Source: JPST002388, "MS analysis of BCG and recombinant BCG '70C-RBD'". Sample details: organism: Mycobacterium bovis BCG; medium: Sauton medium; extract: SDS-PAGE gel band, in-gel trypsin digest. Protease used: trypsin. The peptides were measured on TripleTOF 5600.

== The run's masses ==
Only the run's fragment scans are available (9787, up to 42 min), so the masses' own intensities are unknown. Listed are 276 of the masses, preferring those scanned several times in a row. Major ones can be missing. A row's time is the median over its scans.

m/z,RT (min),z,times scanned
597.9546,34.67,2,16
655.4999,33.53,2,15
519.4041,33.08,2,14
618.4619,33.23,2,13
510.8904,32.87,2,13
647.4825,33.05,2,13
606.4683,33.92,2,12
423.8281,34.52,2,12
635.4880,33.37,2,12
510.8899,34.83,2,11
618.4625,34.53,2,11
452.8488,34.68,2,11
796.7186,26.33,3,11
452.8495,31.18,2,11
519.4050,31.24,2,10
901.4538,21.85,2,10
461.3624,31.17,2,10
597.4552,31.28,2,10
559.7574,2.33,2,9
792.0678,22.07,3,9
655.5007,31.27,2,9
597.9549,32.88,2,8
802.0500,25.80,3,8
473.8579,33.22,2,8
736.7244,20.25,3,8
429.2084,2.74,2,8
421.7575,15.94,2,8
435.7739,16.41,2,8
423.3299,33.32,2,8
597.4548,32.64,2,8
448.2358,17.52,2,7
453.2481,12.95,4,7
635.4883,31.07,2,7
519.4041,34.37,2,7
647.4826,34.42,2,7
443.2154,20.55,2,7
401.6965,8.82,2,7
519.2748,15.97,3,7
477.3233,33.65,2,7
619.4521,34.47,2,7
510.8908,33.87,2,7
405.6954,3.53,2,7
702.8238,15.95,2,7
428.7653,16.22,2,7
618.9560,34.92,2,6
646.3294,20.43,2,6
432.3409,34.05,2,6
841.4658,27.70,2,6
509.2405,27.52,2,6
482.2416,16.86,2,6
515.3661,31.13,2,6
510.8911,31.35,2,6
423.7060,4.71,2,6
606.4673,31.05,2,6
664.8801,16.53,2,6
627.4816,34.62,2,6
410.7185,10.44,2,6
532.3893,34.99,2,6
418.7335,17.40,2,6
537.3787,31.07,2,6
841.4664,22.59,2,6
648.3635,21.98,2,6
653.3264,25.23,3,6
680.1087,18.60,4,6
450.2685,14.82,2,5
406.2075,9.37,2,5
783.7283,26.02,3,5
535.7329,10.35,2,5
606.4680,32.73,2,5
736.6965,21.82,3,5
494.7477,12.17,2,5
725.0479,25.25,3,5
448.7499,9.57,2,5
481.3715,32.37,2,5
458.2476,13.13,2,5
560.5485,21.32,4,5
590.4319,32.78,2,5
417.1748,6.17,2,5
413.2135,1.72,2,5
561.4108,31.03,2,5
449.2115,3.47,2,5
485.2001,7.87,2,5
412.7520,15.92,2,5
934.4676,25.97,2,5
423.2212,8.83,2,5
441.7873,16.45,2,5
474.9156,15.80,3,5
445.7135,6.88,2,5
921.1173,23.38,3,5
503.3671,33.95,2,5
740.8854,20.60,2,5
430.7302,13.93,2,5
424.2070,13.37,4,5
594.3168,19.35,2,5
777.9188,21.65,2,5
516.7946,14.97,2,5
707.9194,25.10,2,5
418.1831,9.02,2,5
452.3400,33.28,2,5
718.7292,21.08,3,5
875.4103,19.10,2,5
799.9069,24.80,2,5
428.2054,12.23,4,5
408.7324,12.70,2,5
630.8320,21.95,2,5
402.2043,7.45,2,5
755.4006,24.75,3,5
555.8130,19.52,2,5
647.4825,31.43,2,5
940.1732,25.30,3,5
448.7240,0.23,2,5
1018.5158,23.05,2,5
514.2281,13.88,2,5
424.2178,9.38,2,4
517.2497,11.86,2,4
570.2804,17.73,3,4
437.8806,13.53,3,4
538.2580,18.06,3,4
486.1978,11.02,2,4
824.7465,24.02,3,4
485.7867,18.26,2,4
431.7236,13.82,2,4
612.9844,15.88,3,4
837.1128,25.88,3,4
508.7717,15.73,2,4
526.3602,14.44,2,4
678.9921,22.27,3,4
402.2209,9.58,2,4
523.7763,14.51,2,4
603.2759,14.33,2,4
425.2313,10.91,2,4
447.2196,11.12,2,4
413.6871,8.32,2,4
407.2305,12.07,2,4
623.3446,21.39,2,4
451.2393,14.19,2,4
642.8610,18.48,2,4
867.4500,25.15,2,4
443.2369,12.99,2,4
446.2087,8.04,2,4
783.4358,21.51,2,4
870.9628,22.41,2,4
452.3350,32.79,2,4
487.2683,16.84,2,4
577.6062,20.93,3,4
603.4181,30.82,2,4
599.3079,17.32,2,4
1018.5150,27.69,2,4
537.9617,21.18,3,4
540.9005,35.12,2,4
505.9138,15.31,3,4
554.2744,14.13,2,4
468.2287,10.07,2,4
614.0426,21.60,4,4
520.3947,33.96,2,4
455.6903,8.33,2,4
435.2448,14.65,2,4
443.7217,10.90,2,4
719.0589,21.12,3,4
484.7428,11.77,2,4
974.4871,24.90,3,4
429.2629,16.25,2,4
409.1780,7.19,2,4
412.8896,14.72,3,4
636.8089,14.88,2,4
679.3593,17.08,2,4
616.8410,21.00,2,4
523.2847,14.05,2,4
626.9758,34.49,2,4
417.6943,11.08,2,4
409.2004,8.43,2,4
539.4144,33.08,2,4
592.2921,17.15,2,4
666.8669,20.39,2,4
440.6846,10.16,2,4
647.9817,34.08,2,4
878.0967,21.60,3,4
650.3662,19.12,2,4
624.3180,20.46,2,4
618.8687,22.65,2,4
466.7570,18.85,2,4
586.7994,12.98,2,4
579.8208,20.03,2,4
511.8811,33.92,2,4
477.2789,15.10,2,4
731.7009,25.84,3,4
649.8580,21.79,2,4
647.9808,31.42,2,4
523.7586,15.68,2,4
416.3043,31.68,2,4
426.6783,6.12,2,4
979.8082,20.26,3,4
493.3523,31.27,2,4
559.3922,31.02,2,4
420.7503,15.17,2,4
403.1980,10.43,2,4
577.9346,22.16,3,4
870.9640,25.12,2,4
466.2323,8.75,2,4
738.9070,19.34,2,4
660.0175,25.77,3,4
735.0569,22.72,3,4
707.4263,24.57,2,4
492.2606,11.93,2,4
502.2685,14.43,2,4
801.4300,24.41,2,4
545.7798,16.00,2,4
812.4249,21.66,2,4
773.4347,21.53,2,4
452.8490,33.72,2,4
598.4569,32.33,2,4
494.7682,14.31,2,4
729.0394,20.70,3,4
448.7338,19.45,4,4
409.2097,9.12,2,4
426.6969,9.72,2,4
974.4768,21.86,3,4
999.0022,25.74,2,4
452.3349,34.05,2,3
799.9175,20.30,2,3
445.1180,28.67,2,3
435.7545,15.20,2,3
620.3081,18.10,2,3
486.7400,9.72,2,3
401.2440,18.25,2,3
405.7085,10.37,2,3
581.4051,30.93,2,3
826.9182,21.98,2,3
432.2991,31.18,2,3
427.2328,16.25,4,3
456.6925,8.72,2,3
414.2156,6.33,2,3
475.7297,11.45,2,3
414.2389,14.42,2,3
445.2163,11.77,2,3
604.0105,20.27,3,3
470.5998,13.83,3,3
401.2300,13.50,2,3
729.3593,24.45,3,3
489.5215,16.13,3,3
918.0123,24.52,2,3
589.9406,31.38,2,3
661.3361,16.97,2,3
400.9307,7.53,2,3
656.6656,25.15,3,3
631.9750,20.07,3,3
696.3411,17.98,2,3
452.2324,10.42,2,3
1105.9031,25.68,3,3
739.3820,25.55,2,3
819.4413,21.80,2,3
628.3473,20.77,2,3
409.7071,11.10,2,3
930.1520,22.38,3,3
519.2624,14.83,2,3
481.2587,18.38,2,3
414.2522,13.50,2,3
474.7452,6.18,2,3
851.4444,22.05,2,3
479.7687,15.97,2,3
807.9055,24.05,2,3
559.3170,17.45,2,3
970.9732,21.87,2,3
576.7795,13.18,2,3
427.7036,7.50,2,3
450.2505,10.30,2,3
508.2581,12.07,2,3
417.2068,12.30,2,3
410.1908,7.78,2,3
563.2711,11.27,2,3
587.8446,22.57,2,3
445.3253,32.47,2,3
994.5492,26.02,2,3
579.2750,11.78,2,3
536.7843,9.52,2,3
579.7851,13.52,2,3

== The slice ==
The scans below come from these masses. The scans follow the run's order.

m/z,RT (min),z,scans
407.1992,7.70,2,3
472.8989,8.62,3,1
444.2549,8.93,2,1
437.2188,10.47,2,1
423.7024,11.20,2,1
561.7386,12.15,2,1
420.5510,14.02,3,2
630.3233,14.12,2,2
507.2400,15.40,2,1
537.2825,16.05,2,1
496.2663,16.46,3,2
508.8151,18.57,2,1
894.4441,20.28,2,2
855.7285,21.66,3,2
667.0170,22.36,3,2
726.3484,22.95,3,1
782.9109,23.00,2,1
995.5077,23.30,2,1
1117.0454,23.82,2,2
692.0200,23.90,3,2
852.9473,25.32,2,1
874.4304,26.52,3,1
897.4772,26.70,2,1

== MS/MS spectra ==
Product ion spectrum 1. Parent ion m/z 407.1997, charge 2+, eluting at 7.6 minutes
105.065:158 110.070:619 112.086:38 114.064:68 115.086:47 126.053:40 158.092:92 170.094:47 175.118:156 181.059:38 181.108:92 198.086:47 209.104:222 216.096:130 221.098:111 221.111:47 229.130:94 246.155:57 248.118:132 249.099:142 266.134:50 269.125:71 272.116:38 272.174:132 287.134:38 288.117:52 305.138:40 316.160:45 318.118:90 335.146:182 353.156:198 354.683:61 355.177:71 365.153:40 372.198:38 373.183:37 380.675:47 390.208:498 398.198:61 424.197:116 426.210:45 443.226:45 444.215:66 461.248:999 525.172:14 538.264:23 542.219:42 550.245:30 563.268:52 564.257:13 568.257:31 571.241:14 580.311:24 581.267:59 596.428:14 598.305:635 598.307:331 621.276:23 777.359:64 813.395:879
Proposed sequence: SQHAGSAR - very strong, 99%
Ion assignments:
110.07  Imm-H
112.09  Imm-R-NH3
158.09  y1-NH3
175.12  y1
181.11  internal HA-CO
198.09  b2-H2O
209.10  internal HA
216.10  b2
229.13  y2-NH3
246.16  y2
287.13  internal AGSA
316.16  y3-NH3
335.15  b3-H2O
353.16  b3
354.68  y7-H2O²⁺
372.20  y4-H2O
373.18  y4-NH3
390.21  y4
398.20  parent-H2O²⁺
424.20  b4
444.22  y5-NH3
461.25  y5
598.31  y6
621.28  b7-H2O
813.40  parent

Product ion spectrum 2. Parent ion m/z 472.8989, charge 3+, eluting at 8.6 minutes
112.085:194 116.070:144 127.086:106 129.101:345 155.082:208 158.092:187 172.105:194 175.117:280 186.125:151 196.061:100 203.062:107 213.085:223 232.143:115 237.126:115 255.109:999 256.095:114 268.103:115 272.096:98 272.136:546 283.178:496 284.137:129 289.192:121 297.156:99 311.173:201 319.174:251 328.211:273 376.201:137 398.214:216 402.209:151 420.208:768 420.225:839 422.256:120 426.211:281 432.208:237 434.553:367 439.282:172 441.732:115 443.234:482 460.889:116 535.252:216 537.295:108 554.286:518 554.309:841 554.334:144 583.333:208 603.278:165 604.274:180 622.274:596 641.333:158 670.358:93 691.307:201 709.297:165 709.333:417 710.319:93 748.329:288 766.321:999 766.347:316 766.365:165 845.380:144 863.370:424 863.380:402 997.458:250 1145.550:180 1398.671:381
Proposed sequence: DRPGKPGSSDTSGR - very strong, 99%
Ion assignments:
112.09  Imm-R-NH3
127.09  internal PG-CO
155.08  internal PG
158.09  y1-NH3
175.12  y1
186.13  internal GK
232.14  y2
255.11  b2-NH3
272.14  b2
283.18  internal PGK
319.17  y3
398.21  b8²⁺
402.21  y4-H2O
420.23  y4
426.21  b4
432.21  y9²⁺
434.55  y13³⁺
439.28  internal RPGK
441.73  b9²⁺
535.25  y5
537.30  b5-NH3
554.31  b5
604.27  y6-H2O
622.27  y6
691.31  y7-H2O
709.30  y7
748.33  y8-H2O
766.32  y8
845.38  y9-H2O
863.38  y9
997.46  b10
1145.55  y12

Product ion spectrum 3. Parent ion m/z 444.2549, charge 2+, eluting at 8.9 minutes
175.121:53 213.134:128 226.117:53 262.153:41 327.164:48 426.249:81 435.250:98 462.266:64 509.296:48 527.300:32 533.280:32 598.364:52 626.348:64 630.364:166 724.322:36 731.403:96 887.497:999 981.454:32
Proposed sequence: RTPATVSR - very strong, 99%
Ion assignments:
175.12  y1
262.15  y2
426.25  b4
435.25  parent-H2O²⁺
462.27  y4
509.30  b5-H2O
527.30  b5
598.36  a6
626.35  b6
630.36  y6
731.40  y7

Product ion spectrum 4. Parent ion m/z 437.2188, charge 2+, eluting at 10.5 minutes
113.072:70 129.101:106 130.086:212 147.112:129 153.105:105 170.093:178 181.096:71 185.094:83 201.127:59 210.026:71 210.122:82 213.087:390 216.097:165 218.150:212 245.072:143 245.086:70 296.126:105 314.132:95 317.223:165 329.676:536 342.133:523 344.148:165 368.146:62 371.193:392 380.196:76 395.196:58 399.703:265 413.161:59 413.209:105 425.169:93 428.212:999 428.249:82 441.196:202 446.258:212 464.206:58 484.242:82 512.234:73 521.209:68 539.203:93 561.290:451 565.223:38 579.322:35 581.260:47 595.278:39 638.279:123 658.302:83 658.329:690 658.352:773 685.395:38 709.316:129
Proposed sequence: GGTPDEVAK - very strong, 99%
Ion assignments:
129.10  y1-H2O
130.09  y1-NH3
147.11  y1
185.09  internal PD-CO
201.13  y2-NH3
213.09  internal PD
216.10  b3
218.15  y2
245.07  internal DE
296.13  internal TPD-H2O
314.13  internal TPD
317.22  y3
329.68  y6²⁺
342.13  internal PDE
344.15  internal DEV
371.19  y7-H2O²⁺
380.20  y7²⁺
399.70  y8-H2O²⁺
428.21  parent-H2O²⁺
428.25  y4-H2O
441.20  internal PDEV
446.26  y4
512.23  internal PDEVA
539.20  b6-H2O
561.29  y5
638.28  b7-H2O
658.35  y6
709.32  b8-H2O

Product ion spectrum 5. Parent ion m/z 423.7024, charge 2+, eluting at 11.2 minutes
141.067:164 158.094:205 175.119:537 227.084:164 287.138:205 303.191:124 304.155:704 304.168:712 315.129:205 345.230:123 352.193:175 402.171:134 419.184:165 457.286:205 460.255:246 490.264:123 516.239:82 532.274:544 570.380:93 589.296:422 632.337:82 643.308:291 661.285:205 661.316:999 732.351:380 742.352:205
Proposed sequence: NAELDER - very strong, 99%
Ion assignments:
158.09  a2
175.12  y1
287.14  a3
304.17  y2
315.13  b3
402.17  y3-NH3
419.18  y3
532.27  y4
643.31  y5-H2O
661.32  y5
732.35  y6

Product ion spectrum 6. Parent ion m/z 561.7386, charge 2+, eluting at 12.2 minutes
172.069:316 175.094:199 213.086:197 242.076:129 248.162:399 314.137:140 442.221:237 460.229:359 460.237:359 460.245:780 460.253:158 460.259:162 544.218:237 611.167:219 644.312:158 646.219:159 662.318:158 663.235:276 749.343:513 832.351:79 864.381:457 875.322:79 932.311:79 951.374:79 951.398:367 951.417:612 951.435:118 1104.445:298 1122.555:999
Proposed sequence: no peptide assigned

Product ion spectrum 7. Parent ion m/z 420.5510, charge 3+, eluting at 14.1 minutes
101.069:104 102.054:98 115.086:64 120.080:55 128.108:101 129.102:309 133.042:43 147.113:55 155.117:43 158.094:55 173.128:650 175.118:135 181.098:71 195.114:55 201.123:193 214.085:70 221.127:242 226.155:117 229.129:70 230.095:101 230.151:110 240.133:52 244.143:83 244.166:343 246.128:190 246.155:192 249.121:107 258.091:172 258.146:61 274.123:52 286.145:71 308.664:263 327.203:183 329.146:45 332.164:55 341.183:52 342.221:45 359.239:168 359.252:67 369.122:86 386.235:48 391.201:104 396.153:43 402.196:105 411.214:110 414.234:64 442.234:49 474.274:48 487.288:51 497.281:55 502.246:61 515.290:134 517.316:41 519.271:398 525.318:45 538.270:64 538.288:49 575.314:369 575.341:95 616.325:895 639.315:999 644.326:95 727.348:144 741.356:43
Proposed sequence: TKN(+0.98)GIEPC(+57.02)IAR - strong, 95%
Ion assignments:
102.05  Imm-E
133.04  Imm-C(cam)
158.09  y1-NH3
175.12  y1
229.13  y2-NH3
230.15  b2
246.16  y2
258.15  b5²⁺
286.15  internal N(+0.98)GI
308.66  y5²⁺
342.22  y3-NH3
359.24  y3
402.20  b4
414.23  internal KN(+0.98)GI
487.29  a5
497.28  b5-H2O
502.25  y4-NH3
515.29  b5
519.27  y4
616.33  y5
644.33  b6
727.35  y6-H2O

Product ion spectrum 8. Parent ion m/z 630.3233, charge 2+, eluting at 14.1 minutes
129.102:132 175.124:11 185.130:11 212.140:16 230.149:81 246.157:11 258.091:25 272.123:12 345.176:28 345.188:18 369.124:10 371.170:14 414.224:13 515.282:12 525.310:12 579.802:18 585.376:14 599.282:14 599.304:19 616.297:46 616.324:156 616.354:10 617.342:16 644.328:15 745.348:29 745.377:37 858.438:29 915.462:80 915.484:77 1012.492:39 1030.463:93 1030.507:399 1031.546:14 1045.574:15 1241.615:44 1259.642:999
The same neutral mass as scan 7, in a different charge state and at about the same time. Shared peaks include that scan's b2, b5, b6, y1, y2 and y5.
Proposed sequence: TKN(+0.98)GIEPC(+57.02)IAR - very strong, 99%
Ion assignments:
175.12  y1
212.14  b2-H2O
230.15  b2
246.16  y2
345.18  b3
371.17  internal PC(+57.02)I
515.28  b5
579.80  y10²⁺
599.30  y5-NH3
616.32  y5
644.33  b6
745.38  y6
858.44  y7
915.46  y8
1012.49  y9-H2O
1030.51  y9
1259.64  parent

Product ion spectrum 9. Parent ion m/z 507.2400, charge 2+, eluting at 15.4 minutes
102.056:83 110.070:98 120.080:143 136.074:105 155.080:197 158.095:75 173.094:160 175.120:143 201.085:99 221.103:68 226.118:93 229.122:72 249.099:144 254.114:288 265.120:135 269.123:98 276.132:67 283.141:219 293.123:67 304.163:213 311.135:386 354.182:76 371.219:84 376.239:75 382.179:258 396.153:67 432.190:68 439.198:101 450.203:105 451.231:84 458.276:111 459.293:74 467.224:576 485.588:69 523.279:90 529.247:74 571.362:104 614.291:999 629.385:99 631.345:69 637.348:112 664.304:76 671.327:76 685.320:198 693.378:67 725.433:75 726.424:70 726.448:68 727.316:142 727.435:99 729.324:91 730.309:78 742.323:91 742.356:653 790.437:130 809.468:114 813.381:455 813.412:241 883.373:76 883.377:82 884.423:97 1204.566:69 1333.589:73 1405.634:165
Proposed sequence: EAAGAFYER - strong, 90%
Ion assignments:
102.06  a1
120.08  Imm-F
136.07  Imm-Y
158.10  y1-NH3
173.09  a2
175.12  y1
201.09  b2
254.11  b3-H2O
276.13  internal GAF
304.16  y2
311.14  b4-H2O
382.18  b5-H2O
439.20  internal GAFY
450.20  y3-NH3
467.22  y3
529.25  b6-H2O
614.29  y4
685.32  y5
742.36  y6
813.38  y7
884.42  y8

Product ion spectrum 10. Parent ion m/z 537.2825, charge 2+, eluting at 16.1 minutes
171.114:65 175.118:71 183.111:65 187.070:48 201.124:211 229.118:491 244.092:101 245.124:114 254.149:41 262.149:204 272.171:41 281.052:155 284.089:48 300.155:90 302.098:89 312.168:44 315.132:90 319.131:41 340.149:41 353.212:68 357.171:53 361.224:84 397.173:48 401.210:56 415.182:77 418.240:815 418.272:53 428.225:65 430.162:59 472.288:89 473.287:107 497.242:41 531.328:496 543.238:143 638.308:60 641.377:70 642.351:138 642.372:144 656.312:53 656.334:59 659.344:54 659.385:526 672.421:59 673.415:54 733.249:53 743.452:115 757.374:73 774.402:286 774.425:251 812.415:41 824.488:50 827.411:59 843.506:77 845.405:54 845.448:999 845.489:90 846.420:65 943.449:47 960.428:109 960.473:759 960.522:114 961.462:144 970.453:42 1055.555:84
Proposed sequence: IDADQLGVSR - very strong, 99%
Ion assignments:
171.11  internal LG
175.12  y1
187.07  internal DA
201.12  a2
229.12  b2
244.09  internal DQ
245.12  y2-NH3
262.15  y2
300.16  b3
302.10  internal DAD
315.13  internal ADQ
357.17  internal DQL
361.22  y3
397.17  b4-H2O
401.21  y4-NH3
415.18  b4
418.24  y4
430.16  internal DADQ
531.33  y5
543.24  b5
638.31  b6-H2O
641.38  y6-H2O
642.35  y6-NH3
656.33  b6
659.39  y6
757.37  y7-NH3
774.40  y7
812.42  b8
845.45  y8
943.45  y9-NH3
960.47  y9
961.46  y9+i

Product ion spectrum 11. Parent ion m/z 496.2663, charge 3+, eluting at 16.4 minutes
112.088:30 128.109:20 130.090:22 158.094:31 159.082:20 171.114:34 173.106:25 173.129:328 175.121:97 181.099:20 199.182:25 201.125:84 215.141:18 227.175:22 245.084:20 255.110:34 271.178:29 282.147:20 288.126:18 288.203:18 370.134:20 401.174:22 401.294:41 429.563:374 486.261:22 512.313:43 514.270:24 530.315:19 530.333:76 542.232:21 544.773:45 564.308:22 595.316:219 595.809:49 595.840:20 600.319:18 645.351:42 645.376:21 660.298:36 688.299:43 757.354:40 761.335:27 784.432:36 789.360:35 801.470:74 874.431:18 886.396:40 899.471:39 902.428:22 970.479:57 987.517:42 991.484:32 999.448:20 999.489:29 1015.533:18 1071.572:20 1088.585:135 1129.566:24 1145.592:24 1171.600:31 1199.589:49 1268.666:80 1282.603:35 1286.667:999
Proposed sequence: SLPTTADRDELIR - very strong, 99%
Ion assignments:
112.09  Imm-R-NH3
158.09  y1-NH3
173.13  a2
175.12  y1
199.18  internal LI-CO
201.13  b2
227.18  internal LI
271.18  y2-NH3
288.20  y2
401.17  internal RDE
401.29  y3
429.56  y11³⁺
512.31  y4-H2O
514.27  internal RDEL
530.33  y4
544.77  y9²⁺
595.32  y10²⁺
595.81  y10²⁺+i
600.32  b11²⁺
645.35  y5
784.43  y6-NH3
801.47  y6
899.47  y7-NH3
970.48  y8-NH3
987.52  y8
1071.57  y9-NH3
1088.59  y9
1171.60  y10-H2O
1199.59  b11
1268.67  y11-H2O
1286.67  y11

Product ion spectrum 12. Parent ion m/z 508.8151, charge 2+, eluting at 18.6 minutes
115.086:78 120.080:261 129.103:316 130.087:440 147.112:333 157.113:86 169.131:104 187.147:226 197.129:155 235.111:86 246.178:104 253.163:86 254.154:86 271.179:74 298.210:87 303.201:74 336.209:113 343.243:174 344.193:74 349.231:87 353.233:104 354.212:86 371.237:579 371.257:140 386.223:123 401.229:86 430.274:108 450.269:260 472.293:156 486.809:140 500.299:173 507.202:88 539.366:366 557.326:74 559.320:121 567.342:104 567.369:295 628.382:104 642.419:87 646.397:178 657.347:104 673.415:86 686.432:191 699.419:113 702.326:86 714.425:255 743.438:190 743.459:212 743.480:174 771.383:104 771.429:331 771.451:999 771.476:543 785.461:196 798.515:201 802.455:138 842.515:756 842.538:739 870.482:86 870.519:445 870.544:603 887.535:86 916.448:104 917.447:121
Proposed sequence: TLRPVFGVK - very strong, 99%
Ion assignments:
120.08  Imm-F
129.10  y1-H2O
130.09  y1-NH3
147.11  y1
187.15  a2
197.13  b2-H2O
246.18  y2
303.20  y3
343.24  a3
344.19  internal PVF
353.23  b3-H2O
354.21  b3-NH3
371.24  b3
386.22  b7²⁺
450.27  y4
500.30  parent-NH3²⁺
539.37  a5
567.37  b5
646.40  y6
686.43  a6
714.43  b6
743.46  a7
771.45  b7
785.46  y7-NH3
842.52  a8
870.52  b8

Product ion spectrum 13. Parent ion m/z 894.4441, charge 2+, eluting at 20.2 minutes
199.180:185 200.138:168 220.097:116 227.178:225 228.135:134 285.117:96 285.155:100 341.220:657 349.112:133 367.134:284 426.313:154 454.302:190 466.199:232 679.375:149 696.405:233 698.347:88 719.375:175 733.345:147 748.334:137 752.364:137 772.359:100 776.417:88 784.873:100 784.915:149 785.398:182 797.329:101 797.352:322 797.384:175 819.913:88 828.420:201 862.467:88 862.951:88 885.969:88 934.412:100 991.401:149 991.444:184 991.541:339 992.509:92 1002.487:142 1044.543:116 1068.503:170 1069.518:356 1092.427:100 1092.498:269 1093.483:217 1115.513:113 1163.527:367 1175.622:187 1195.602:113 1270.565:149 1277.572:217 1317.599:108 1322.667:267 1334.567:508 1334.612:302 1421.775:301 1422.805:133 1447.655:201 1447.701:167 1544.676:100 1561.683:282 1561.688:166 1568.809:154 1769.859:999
Proposed sequence: LLNLGNATGHPSFVM(+15.99)SN - very strong, 99%
Ion assignments:
199.18  a2
200.14  internal LN-CO
220.10  y2
227.18  b2
228.14  internal LN
285.16  internal NLG
341.22  b3
349.11  y3-H2O
367.13  y3
426.31  a4
454.30  b4
466.20  y4
679.38  b7-NH3
696.41  b7
772.36  y15-H2O²⁺
776.42  b15-NH3²⁺
784.92  b15²⁺
797.35  y7
819.91  b16-NH3²⁺
828.42  b16²⁺
934.41  y8
991.44  y9
991.54  b10
1092.50  y10
1093.48  y10+i
1163.53  y11
1175.62  b12
1277.57  y12
1317.60  y13-NH3
1322.67  b13
1334.57  y13
1421.78  b14
1447.66  y14
1544.68  y15-NH3
1561.69  y15
1568.81  b15

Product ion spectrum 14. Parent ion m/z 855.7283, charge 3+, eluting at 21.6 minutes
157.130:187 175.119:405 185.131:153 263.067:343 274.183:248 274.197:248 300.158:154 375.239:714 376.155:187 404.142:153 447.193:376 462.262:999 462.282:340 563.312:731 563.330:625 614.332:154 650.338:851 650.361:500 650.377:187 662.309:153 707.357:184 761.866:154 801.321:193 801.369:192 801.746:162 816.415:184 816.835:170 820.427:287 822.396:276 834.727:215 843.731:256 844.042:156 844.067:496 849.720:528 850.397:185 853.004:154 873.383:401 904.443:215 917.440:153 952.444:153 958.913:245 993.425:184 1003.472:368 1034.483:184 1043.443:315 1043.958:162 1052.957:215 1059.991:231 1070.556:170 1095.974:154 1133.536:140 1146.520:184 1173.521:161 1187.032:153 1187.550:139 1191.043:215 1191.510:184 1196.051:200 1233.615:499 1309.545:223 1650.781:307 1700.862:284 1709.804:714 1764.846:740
Proposed sequence: ALDM(+15.99)LFILHADHEQNC(+47.98)STSTVR - strong, 90%
Ion assignments:
157.13  a2
175.12  y1
185.13  b2
263.07  internal DM(+15.99)
274.18  y2
300.16  b3
375.24  y3
376.16  internal LDM(+15.99)
447.19  b4
462.26  y4
563.31  y5
650.34  y6
707.36  b6
761.87  b13²⁺
801.32  y7
816.84  y14²⁺
820.43  b7
849.72  parent-H2O³⁺
873.38  y15²⁺
993.43  b17-NH3²⁺
1003.47  y17²⁺
1043.44  y9
1043.96  b18-NH3²⁺
1059.99  y18²⁺
1070.56  b9
1095.97  b19²⁺
1133.54  y19²⁺
1146.52  b20²⁺
1187.03  b21-H2O²⁺
1187.55  b21-NH3²⁺
1191.04  y20²⁺
1196.05  b21²⁺
1309.55  y11
1650.78  b14
1700.86  b15-CH4SO
1764.85  b15

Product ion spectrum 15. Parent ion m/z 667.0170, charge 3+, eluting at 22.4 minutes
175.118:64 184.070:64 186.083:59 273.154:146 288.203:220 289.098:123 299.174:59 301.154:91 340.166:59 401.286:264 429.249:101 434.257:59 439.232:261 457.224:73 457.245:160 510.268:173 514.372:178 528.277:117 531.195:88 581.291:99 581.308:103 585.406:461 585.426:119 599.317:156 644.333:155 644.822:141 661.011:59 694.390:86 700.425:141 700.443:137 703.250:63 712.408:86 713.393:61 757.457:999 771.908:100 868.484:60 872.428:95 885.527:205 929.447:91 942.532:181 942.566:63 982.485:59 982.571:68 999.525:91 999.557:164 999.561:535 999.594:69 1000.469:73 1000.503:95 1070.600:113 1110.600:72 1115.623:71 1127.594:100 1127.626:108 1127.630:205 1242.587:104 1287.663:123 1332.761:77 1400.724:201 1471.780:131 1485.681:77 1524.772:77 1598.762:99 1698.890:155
Proposed sequence: GSGVGVAALC(+57.02)GAGGQGDALILR - very strong, 99%
Ion assignments:
175.12  y1
184.07  b3-H2O
273.15  a4
288.20  y2
289.10  internal C(+57.02)GA
299.17  internal GVAA
301.15  b4
340.17  b5-H2O
401.29  y3
429.25  a6
434.26  y8-H2O²⁺
439.23  b6-H2O
457.25  b6
510.27  b7-H2O
514.37  y4
528.28  b7
581.31  b8-H2O
585.41  y5
599.32  b8
644.33  y13²⁺
661.01  parent-H2O³⁺
694.39  b9-H2O
700.44  y6
712.41  b9
757.46  y7
771.91  y16²⁺
868.48  y8-NH3
872.43  b10
885.53  y8
929.45  b11
942.53  y9
982.49  b12-H2O
999.56  y10
1000.50  b12
1070.60  y11
1110.60  y12-NH3
1127.63  y12
1242.59  b15
1287.66  y13
1400.72  y14
1471.78  y15
1485.68  b18
1524.77  y16-H2O
1598.76  b19
1698.89  y18

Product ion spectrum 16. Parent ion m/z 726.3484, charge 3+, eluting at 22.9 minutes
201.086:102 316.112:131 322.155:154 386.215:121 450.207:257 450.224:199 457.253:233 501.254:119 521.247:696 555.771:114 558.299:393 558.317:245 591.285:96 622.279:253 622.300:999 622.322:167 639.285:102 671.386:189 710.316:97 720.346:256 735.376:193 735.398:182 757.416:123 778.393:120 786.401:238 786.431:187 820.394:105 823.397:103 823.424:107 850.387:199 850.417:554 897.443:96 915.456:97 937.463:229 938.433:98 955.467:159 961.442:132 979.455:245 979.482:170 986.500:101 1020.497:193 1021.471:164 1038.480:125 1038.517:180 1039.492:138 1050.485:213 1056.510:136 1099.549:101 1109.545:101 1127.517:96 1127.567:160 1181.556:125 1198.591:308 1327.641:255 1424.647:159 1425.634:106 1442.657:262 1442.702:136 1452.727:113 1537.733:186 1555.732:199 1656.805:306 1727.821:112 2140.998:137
Proposed sequence: QNYLHALDTAAEDLTAQM(+15.99)R - very strong, 99%
Ion assignments:
201.09  internal AE
316.11  internal AED
322.16  y2
386.22  y3-CH4SO
450.21  y3
457.25  y4-CH4SO
501.25  b4-H2O
521.25  y4
555.77  b10-NH3²⁺
558.30  y5-CH4SO
591.29  b11-NH3²⁺
622.30  y5
639.29  b5-NH3
671.39  y6-CH4SO
710.32  b6-NH3
720.35  parent-H2O³⁺
735.38  y6
778.39  b14²⁺
820.39  b15-NH3²⁺
823.40  b7-NH3
850.42  y7
915.46  y8-CH4SO
937.46  b8-H2O
938.43  b8-NH3
955.47  b8
961.44  y8-H2O
979.46  y8
986.50  y9-CH4SO
1038.52  b9-H2O
1039.49  b9-NH3
1050.49  y9
1056.51  b9
1099.55  a10
1109.55  b10-H2O
1127.57  b10
1181.56  b11-NH3
1198.59  b11
1327.64  b12
1424.65  b13-H2O
1425.63  b13-NH3
1442.66  b13
1537.73  b14-H2O
1555.73  b14
1656.81  b15
1727.82  b16

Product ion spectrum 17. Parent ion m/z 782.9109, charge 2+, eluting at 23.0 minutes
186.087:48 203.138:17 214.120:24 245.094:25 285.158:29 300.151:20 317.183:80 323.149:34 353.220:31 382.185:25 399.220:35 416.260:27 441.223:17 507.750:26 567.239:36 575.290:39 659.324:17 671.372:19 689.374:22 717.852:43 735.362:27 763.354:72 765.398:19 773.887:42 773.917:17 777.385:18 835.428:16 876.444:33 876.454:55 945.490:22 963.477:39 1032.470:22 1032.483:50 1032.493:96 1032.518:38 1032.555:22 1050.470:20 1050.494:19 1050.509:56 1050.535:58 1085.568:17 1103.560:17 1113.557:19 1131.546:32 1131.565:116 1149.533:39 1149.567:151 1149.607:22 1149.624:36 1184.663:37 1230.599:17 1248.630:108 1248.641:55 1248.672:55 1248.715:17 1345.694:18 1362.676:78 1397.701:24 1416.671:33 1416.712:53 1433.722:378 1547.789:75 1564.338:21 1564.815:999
Proposed sequence: NAHPM(+15.99)PVLSSVVNAL - very strong, 99%
Ion assignments:
186.09  b2
203.14  y2
214.12  internal VN
245.09  internal PM(+15.99)
285.16  internal VNA
300.15  y3-NH3
317.18  y3
323.15  b3
382.19  b7²⁺
399.22  y4-NH3
416.26  y4
441.22  internal PM(+15.99)PV
567.24  b5
575.29  b11²⁺
671.37  y7-H2O
689.37  y7
735.36  a7
763.35  b7
773.92  parent-H2O²⁺
876.44  b8
963.48  b9
1032.49  b10-H2O
1050.51  b10
1085.57  b11-CH4SO
1131.57  b11-H2O
1149.57  b11
1230.60  b12-H2O
1248.64  b12
1345.69  b13-NH3
1362.68  b13
1416.71  b14-NH3
1433.72  b14
1564.82  parent

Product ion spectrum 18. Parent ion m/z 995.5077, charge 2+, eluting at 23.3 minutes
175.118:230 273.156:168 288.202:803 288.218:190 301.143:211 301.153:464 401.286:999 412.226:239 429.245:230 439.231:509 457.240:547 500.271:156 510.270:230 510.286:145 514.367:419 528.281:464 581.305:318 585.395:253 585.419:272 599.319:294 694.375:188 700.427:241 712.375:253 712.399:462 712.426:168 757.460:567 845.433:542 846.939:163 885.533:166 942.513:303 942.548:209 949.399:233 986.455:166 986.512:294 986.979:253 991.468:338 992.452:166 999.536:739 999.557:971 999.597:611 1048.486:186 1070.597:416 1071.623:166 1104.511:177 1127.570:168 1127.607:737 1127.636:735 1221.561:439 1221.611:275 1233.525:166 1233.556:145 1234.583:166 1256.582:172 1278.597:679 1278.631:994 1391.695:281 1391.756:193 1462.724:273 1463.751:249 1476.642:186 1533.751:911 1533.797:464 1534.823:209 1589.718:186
Against scan 15, the neutral mass is about 9.03 Da lighter. Recurring here: scan 15's y5, y6, y7, y8, y9, y10, y11 and y12. Shifted by that mass: that scan's b12 to 991.47, b15 to 1233.56, b18 to 1476.64, b19 to 1589.72, y14 to 1391.70.
Proposed sequence: GSGVGVAALC(+47.98)GAGGQGDALILR - strong, 90%
Ion assignments:
175.12  y1
273.16  a4
288.20  y2
301.15  b4
401.29  y3
429.25  a6
439.23  b6-H2O
457.24  b6
510.27  b7-H2O
514.37  y4
528.28  b7
581.31  b8-H2O
585.42  y5
599.32  b8
694.38  b9-H2O
700.43  y6
712.40  b9
757.46  y7
845.43  y18²⁺
885.53  y8
942.55  y9
986.51  parent-H2O²⁺
986.98  parent-NH3²⁺
991.47  b12
999.56  y10
1048.49  b13
1070.60  y11
1127.61  y12
1233.56  b15
1278.60  y13
1391.70  y14
1462.72  y15
1463.75  y15+i
1476.64  b18
1533.75  y16
1589.72  b19

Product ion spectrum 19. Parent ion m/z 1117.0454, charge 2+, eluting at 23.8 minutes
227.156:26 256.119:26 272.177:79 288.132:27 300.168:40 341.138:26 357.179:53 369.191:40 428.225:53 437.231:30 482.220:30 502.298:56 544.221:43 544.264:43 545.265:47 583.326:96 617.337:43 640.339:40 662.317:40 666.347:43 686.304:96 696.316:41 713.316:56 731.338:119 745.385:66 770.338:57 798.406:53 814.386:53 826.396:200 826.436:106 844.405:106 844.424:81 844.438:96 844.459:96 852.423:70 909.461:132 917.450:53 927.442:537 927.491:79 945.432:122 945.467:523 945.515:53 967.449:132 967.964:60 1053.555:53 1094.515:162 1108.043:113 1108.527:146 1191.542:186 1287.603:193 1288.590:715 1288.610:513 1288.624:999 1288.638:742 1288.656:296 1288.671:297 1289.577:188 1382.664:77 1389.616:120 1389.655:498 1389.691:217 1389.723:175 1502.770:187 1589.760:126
Proposed sequence: WLQDTSITPPGGESFDDVLR - very strong, 99%
Ion assignments:
272.18  a2
300.17  b2
357.18  internal LQD
428.23  b3
502.30  y4
617.34  y5
686.30  y13-H2O²⁺
713.32  b6-H2O
731.34  b6
826.40  b7-H2O
844.42  b7
927.44  b8-H2O
945.47  b8
967.45  y18²⁺
967.96  y18²⁺+i
1094.52  y10
1108.04  parent-H2O²⁺
1108.53  parent-NH3²⁺
1191.54  y11
1288.61  y12
1382.66  b13
1389.66  y13
1502.77  y14
1589.76  y15

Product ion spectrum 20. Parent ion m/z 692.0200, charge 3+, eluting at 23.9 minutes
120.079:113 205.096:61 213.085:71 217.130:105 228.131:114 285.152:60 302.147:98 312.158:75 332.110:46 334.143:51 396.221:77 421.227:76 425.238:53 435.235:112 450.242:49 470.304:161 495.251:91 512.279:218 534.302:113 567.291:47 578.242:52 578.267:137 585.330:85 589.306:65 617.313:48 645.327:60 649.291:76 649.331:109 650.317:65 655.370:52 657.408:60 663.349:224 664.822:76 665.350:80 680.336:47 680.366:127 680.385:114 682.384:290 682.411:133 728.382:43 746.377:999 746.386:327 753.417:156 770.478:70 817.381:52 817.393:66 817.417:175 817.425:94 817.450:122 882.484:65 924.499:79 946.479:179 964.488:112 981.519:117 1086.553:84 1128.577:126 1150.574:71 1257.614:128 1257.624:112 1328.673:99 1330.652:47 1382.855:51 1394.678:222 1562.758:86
Proposed sequence: LNIGNPAPFGFEAPDVIM(+15.99)R - very strong, 99%
Ion assignments:
120.08  Imm-F
228.13  b2
285.15  internal NIG
302.15  internal PFG
312.16  internal PDV
334.14  internal GFE
425.24  internal PDVI
435.24  y3
470.30  y4-CH4SO
495.25  b5-NH3
512.28  b5
534.30  y4
578.27  internal PFGFE
585.33  y5-CH4SO
617.31  internal PAPFGF
649.29  internal PFGFEA
649.33  y5
663.35  b7-NH3
680.37  b7
682.38  y6-CH4SO
728.38  y6-H2O
746.39  y6
753.42  y7-CH4SO
817.43  y7
924.50  b9
946.48  y8
964.49  b10-NH3
981.52  b10
1086.55  y10-CH4SO
1128.58  b11
1150.57  y10
1257.62  b12
1328.67  b13
1394.68  y12
1562.76  y14

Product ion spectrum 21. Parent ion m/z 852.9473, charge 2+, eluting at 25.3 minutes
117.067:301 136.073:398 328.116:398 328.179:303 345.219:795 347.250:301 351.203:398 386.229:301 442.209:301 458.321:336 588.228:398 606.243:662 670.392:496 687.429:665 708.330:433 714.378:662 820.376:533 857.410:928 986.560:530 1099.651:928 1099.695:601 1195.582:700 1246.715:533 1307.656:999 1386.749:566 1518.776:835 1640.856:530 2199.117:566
Proposed sequence: DTELM(+15.99)LDALQTLGLR - strong, 90%
Ion assignments:
328.12  b3-H2O
345.22  y3
458.32  y4
588.23  b5-H2O
606.24  b5
670.39  y6-NH3
687.43  y6
986.56  y9
1099.65  y10
1246.72  y11

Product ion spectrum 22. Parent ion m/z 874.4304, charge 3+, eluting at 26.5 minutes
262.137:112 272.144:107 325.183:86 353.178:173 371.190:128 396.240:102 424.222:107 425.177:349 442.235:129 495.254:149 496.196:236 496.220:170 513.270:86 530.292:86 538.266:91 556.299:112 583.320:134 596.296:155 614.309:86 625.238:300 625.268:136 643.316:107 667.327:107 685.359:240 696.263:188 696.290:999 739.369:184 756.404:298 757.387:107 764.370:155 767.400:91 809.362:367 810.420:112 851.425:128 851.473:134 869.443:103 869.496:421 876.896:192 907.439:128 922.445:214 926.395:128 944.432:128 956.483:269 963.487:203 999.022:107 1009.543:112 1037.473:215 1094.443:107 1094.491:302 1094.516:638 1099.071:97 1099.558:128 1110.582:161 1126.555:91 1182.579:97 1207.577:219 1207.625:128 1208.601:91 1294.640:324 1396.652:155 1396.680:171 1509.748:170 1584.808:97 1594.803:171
Proposed sequence: EQIAATAAISAGDQSIGDLIAEAM(+31.99)DK - strong, 90%
Ion assignments:
262.14  y2
353.18  b3-H2O
371.19  b3
424.22  b4-H2O
425.18  y3
442.24  b4
495.25  b5-H2O
496.20  y4
496.22  b5-NH3
513.27  b5
596.30  b6-H2O
614.31  b6
625.24  y5
667.33  b7-H2O
685.36  b7
696.29  y6
739.37  b8-NH3
756.40  b8
809.36  y7
851.47  b9-H2O
869.50  b9
876.90  y17²⁺
922.45  y8
956.48  b10
1009.54  b11-H2O
1037.47  y9
1094.52  y10
1182.58  y24²⁺
1207.58  y11
1294.64  y12
1396.68  b15-H2O
1509.75  b16-H2O
1584.81  b17

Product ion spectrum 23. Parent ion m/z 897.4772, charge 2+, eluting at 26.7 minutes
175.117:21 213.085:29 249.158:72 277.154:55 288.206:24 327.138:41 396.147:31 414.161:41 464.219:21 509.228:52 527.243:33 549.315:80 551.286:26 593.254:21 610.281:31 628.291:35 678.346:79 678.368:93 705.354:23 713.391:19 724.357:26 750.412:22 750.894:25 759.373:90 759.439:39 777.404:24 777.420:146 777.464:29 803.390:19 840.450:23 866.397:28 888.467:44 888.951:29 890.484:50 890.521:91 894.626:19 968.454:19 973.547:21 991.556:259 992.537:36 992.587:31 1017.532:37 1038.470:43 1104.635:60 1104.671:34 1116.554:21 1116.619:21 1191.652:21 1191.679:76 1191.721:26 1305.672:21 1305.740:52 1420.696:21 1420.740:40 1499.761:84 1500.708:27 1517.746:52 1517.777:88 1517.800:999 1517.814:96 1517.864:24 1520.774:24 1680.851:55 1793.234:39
Proposed sequence: LYPDNSLTLVENFLR - very strong, 99%
Ion assignments:
175.12  y1
213.09  internal PD
249.16  a2
277.15  b2
288.21  y2
414.16  internal PDNS
527.24  internal PDNSL
549.32  y4
628.29  internal PDNSLT
678.37  y5
750.41  y13-H2O²⁺
750.89  y13-NH3²⁺
759.37  y13²⁺
759.44  y6-H2O
777.42  y6
803.39  b7
888.47  parent-H2O²⁺
888.95  parent-NH3²⁺
890.52  y7
973.55  y8-H2O
991.56  y8
1017.53  b9
1104.64  y9
1116.62  b10
1191.68  y10
1305.74  y11
1420.74  y12
1499.76  y13-H2O
1517.80  y13
1680.85  y14

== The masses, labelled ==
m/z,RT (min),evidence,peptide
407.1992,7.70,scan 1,SQHAGSAR
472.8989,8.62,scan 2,DRPGKPGSSDTSGR
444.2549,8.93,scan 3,RTPATVSR
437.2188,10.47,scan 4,GGTPDEVAK
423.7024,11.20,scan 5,NAELDER
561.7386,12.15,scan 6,no label
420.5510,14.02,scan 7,TKN(+0.98)GIEPC(+57.02)IAR
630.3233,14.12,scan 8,TKN(+0.98)GIEPC(+57.02)IAR
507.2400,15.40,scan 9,EAAGAFYER
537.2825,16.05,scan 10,IDADQLGVSR
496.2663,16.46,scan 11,SLPTTADRDELIR
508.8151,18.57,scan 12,TLRPVFGVK
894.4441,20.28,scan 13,LLNLGNATGHPSFVM(+15.99)SN
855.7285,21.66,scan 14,ALDM(+15.99)LFILHADHEQNC(+47.98)STSTVR
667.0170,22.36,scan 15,GSGVGVAALC(+57.02)GAGGQGDALILR
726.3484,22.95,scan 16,QNYLHALDTAAEDLTAQM(+15.99)R
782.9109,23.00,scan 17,NAHPM(+15.99)PVLSSVVNAL
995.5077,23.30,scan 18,GSGVGVAALC(+47.98)GAGGQGDALILR
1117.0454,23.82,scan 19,WLQDTSITPPGGESFDDVLR
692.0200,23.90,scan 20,LNIGNPAPFGFEAPDVIM(+15.99)R
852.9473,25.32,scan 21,DTELM(+15.99)LDALQTLGLR
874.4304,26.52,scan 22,EQIAATAAISAGDQSIGDLIAEAM(+31.99)DK
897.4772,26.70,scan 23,LYPDNSLTLVENFLR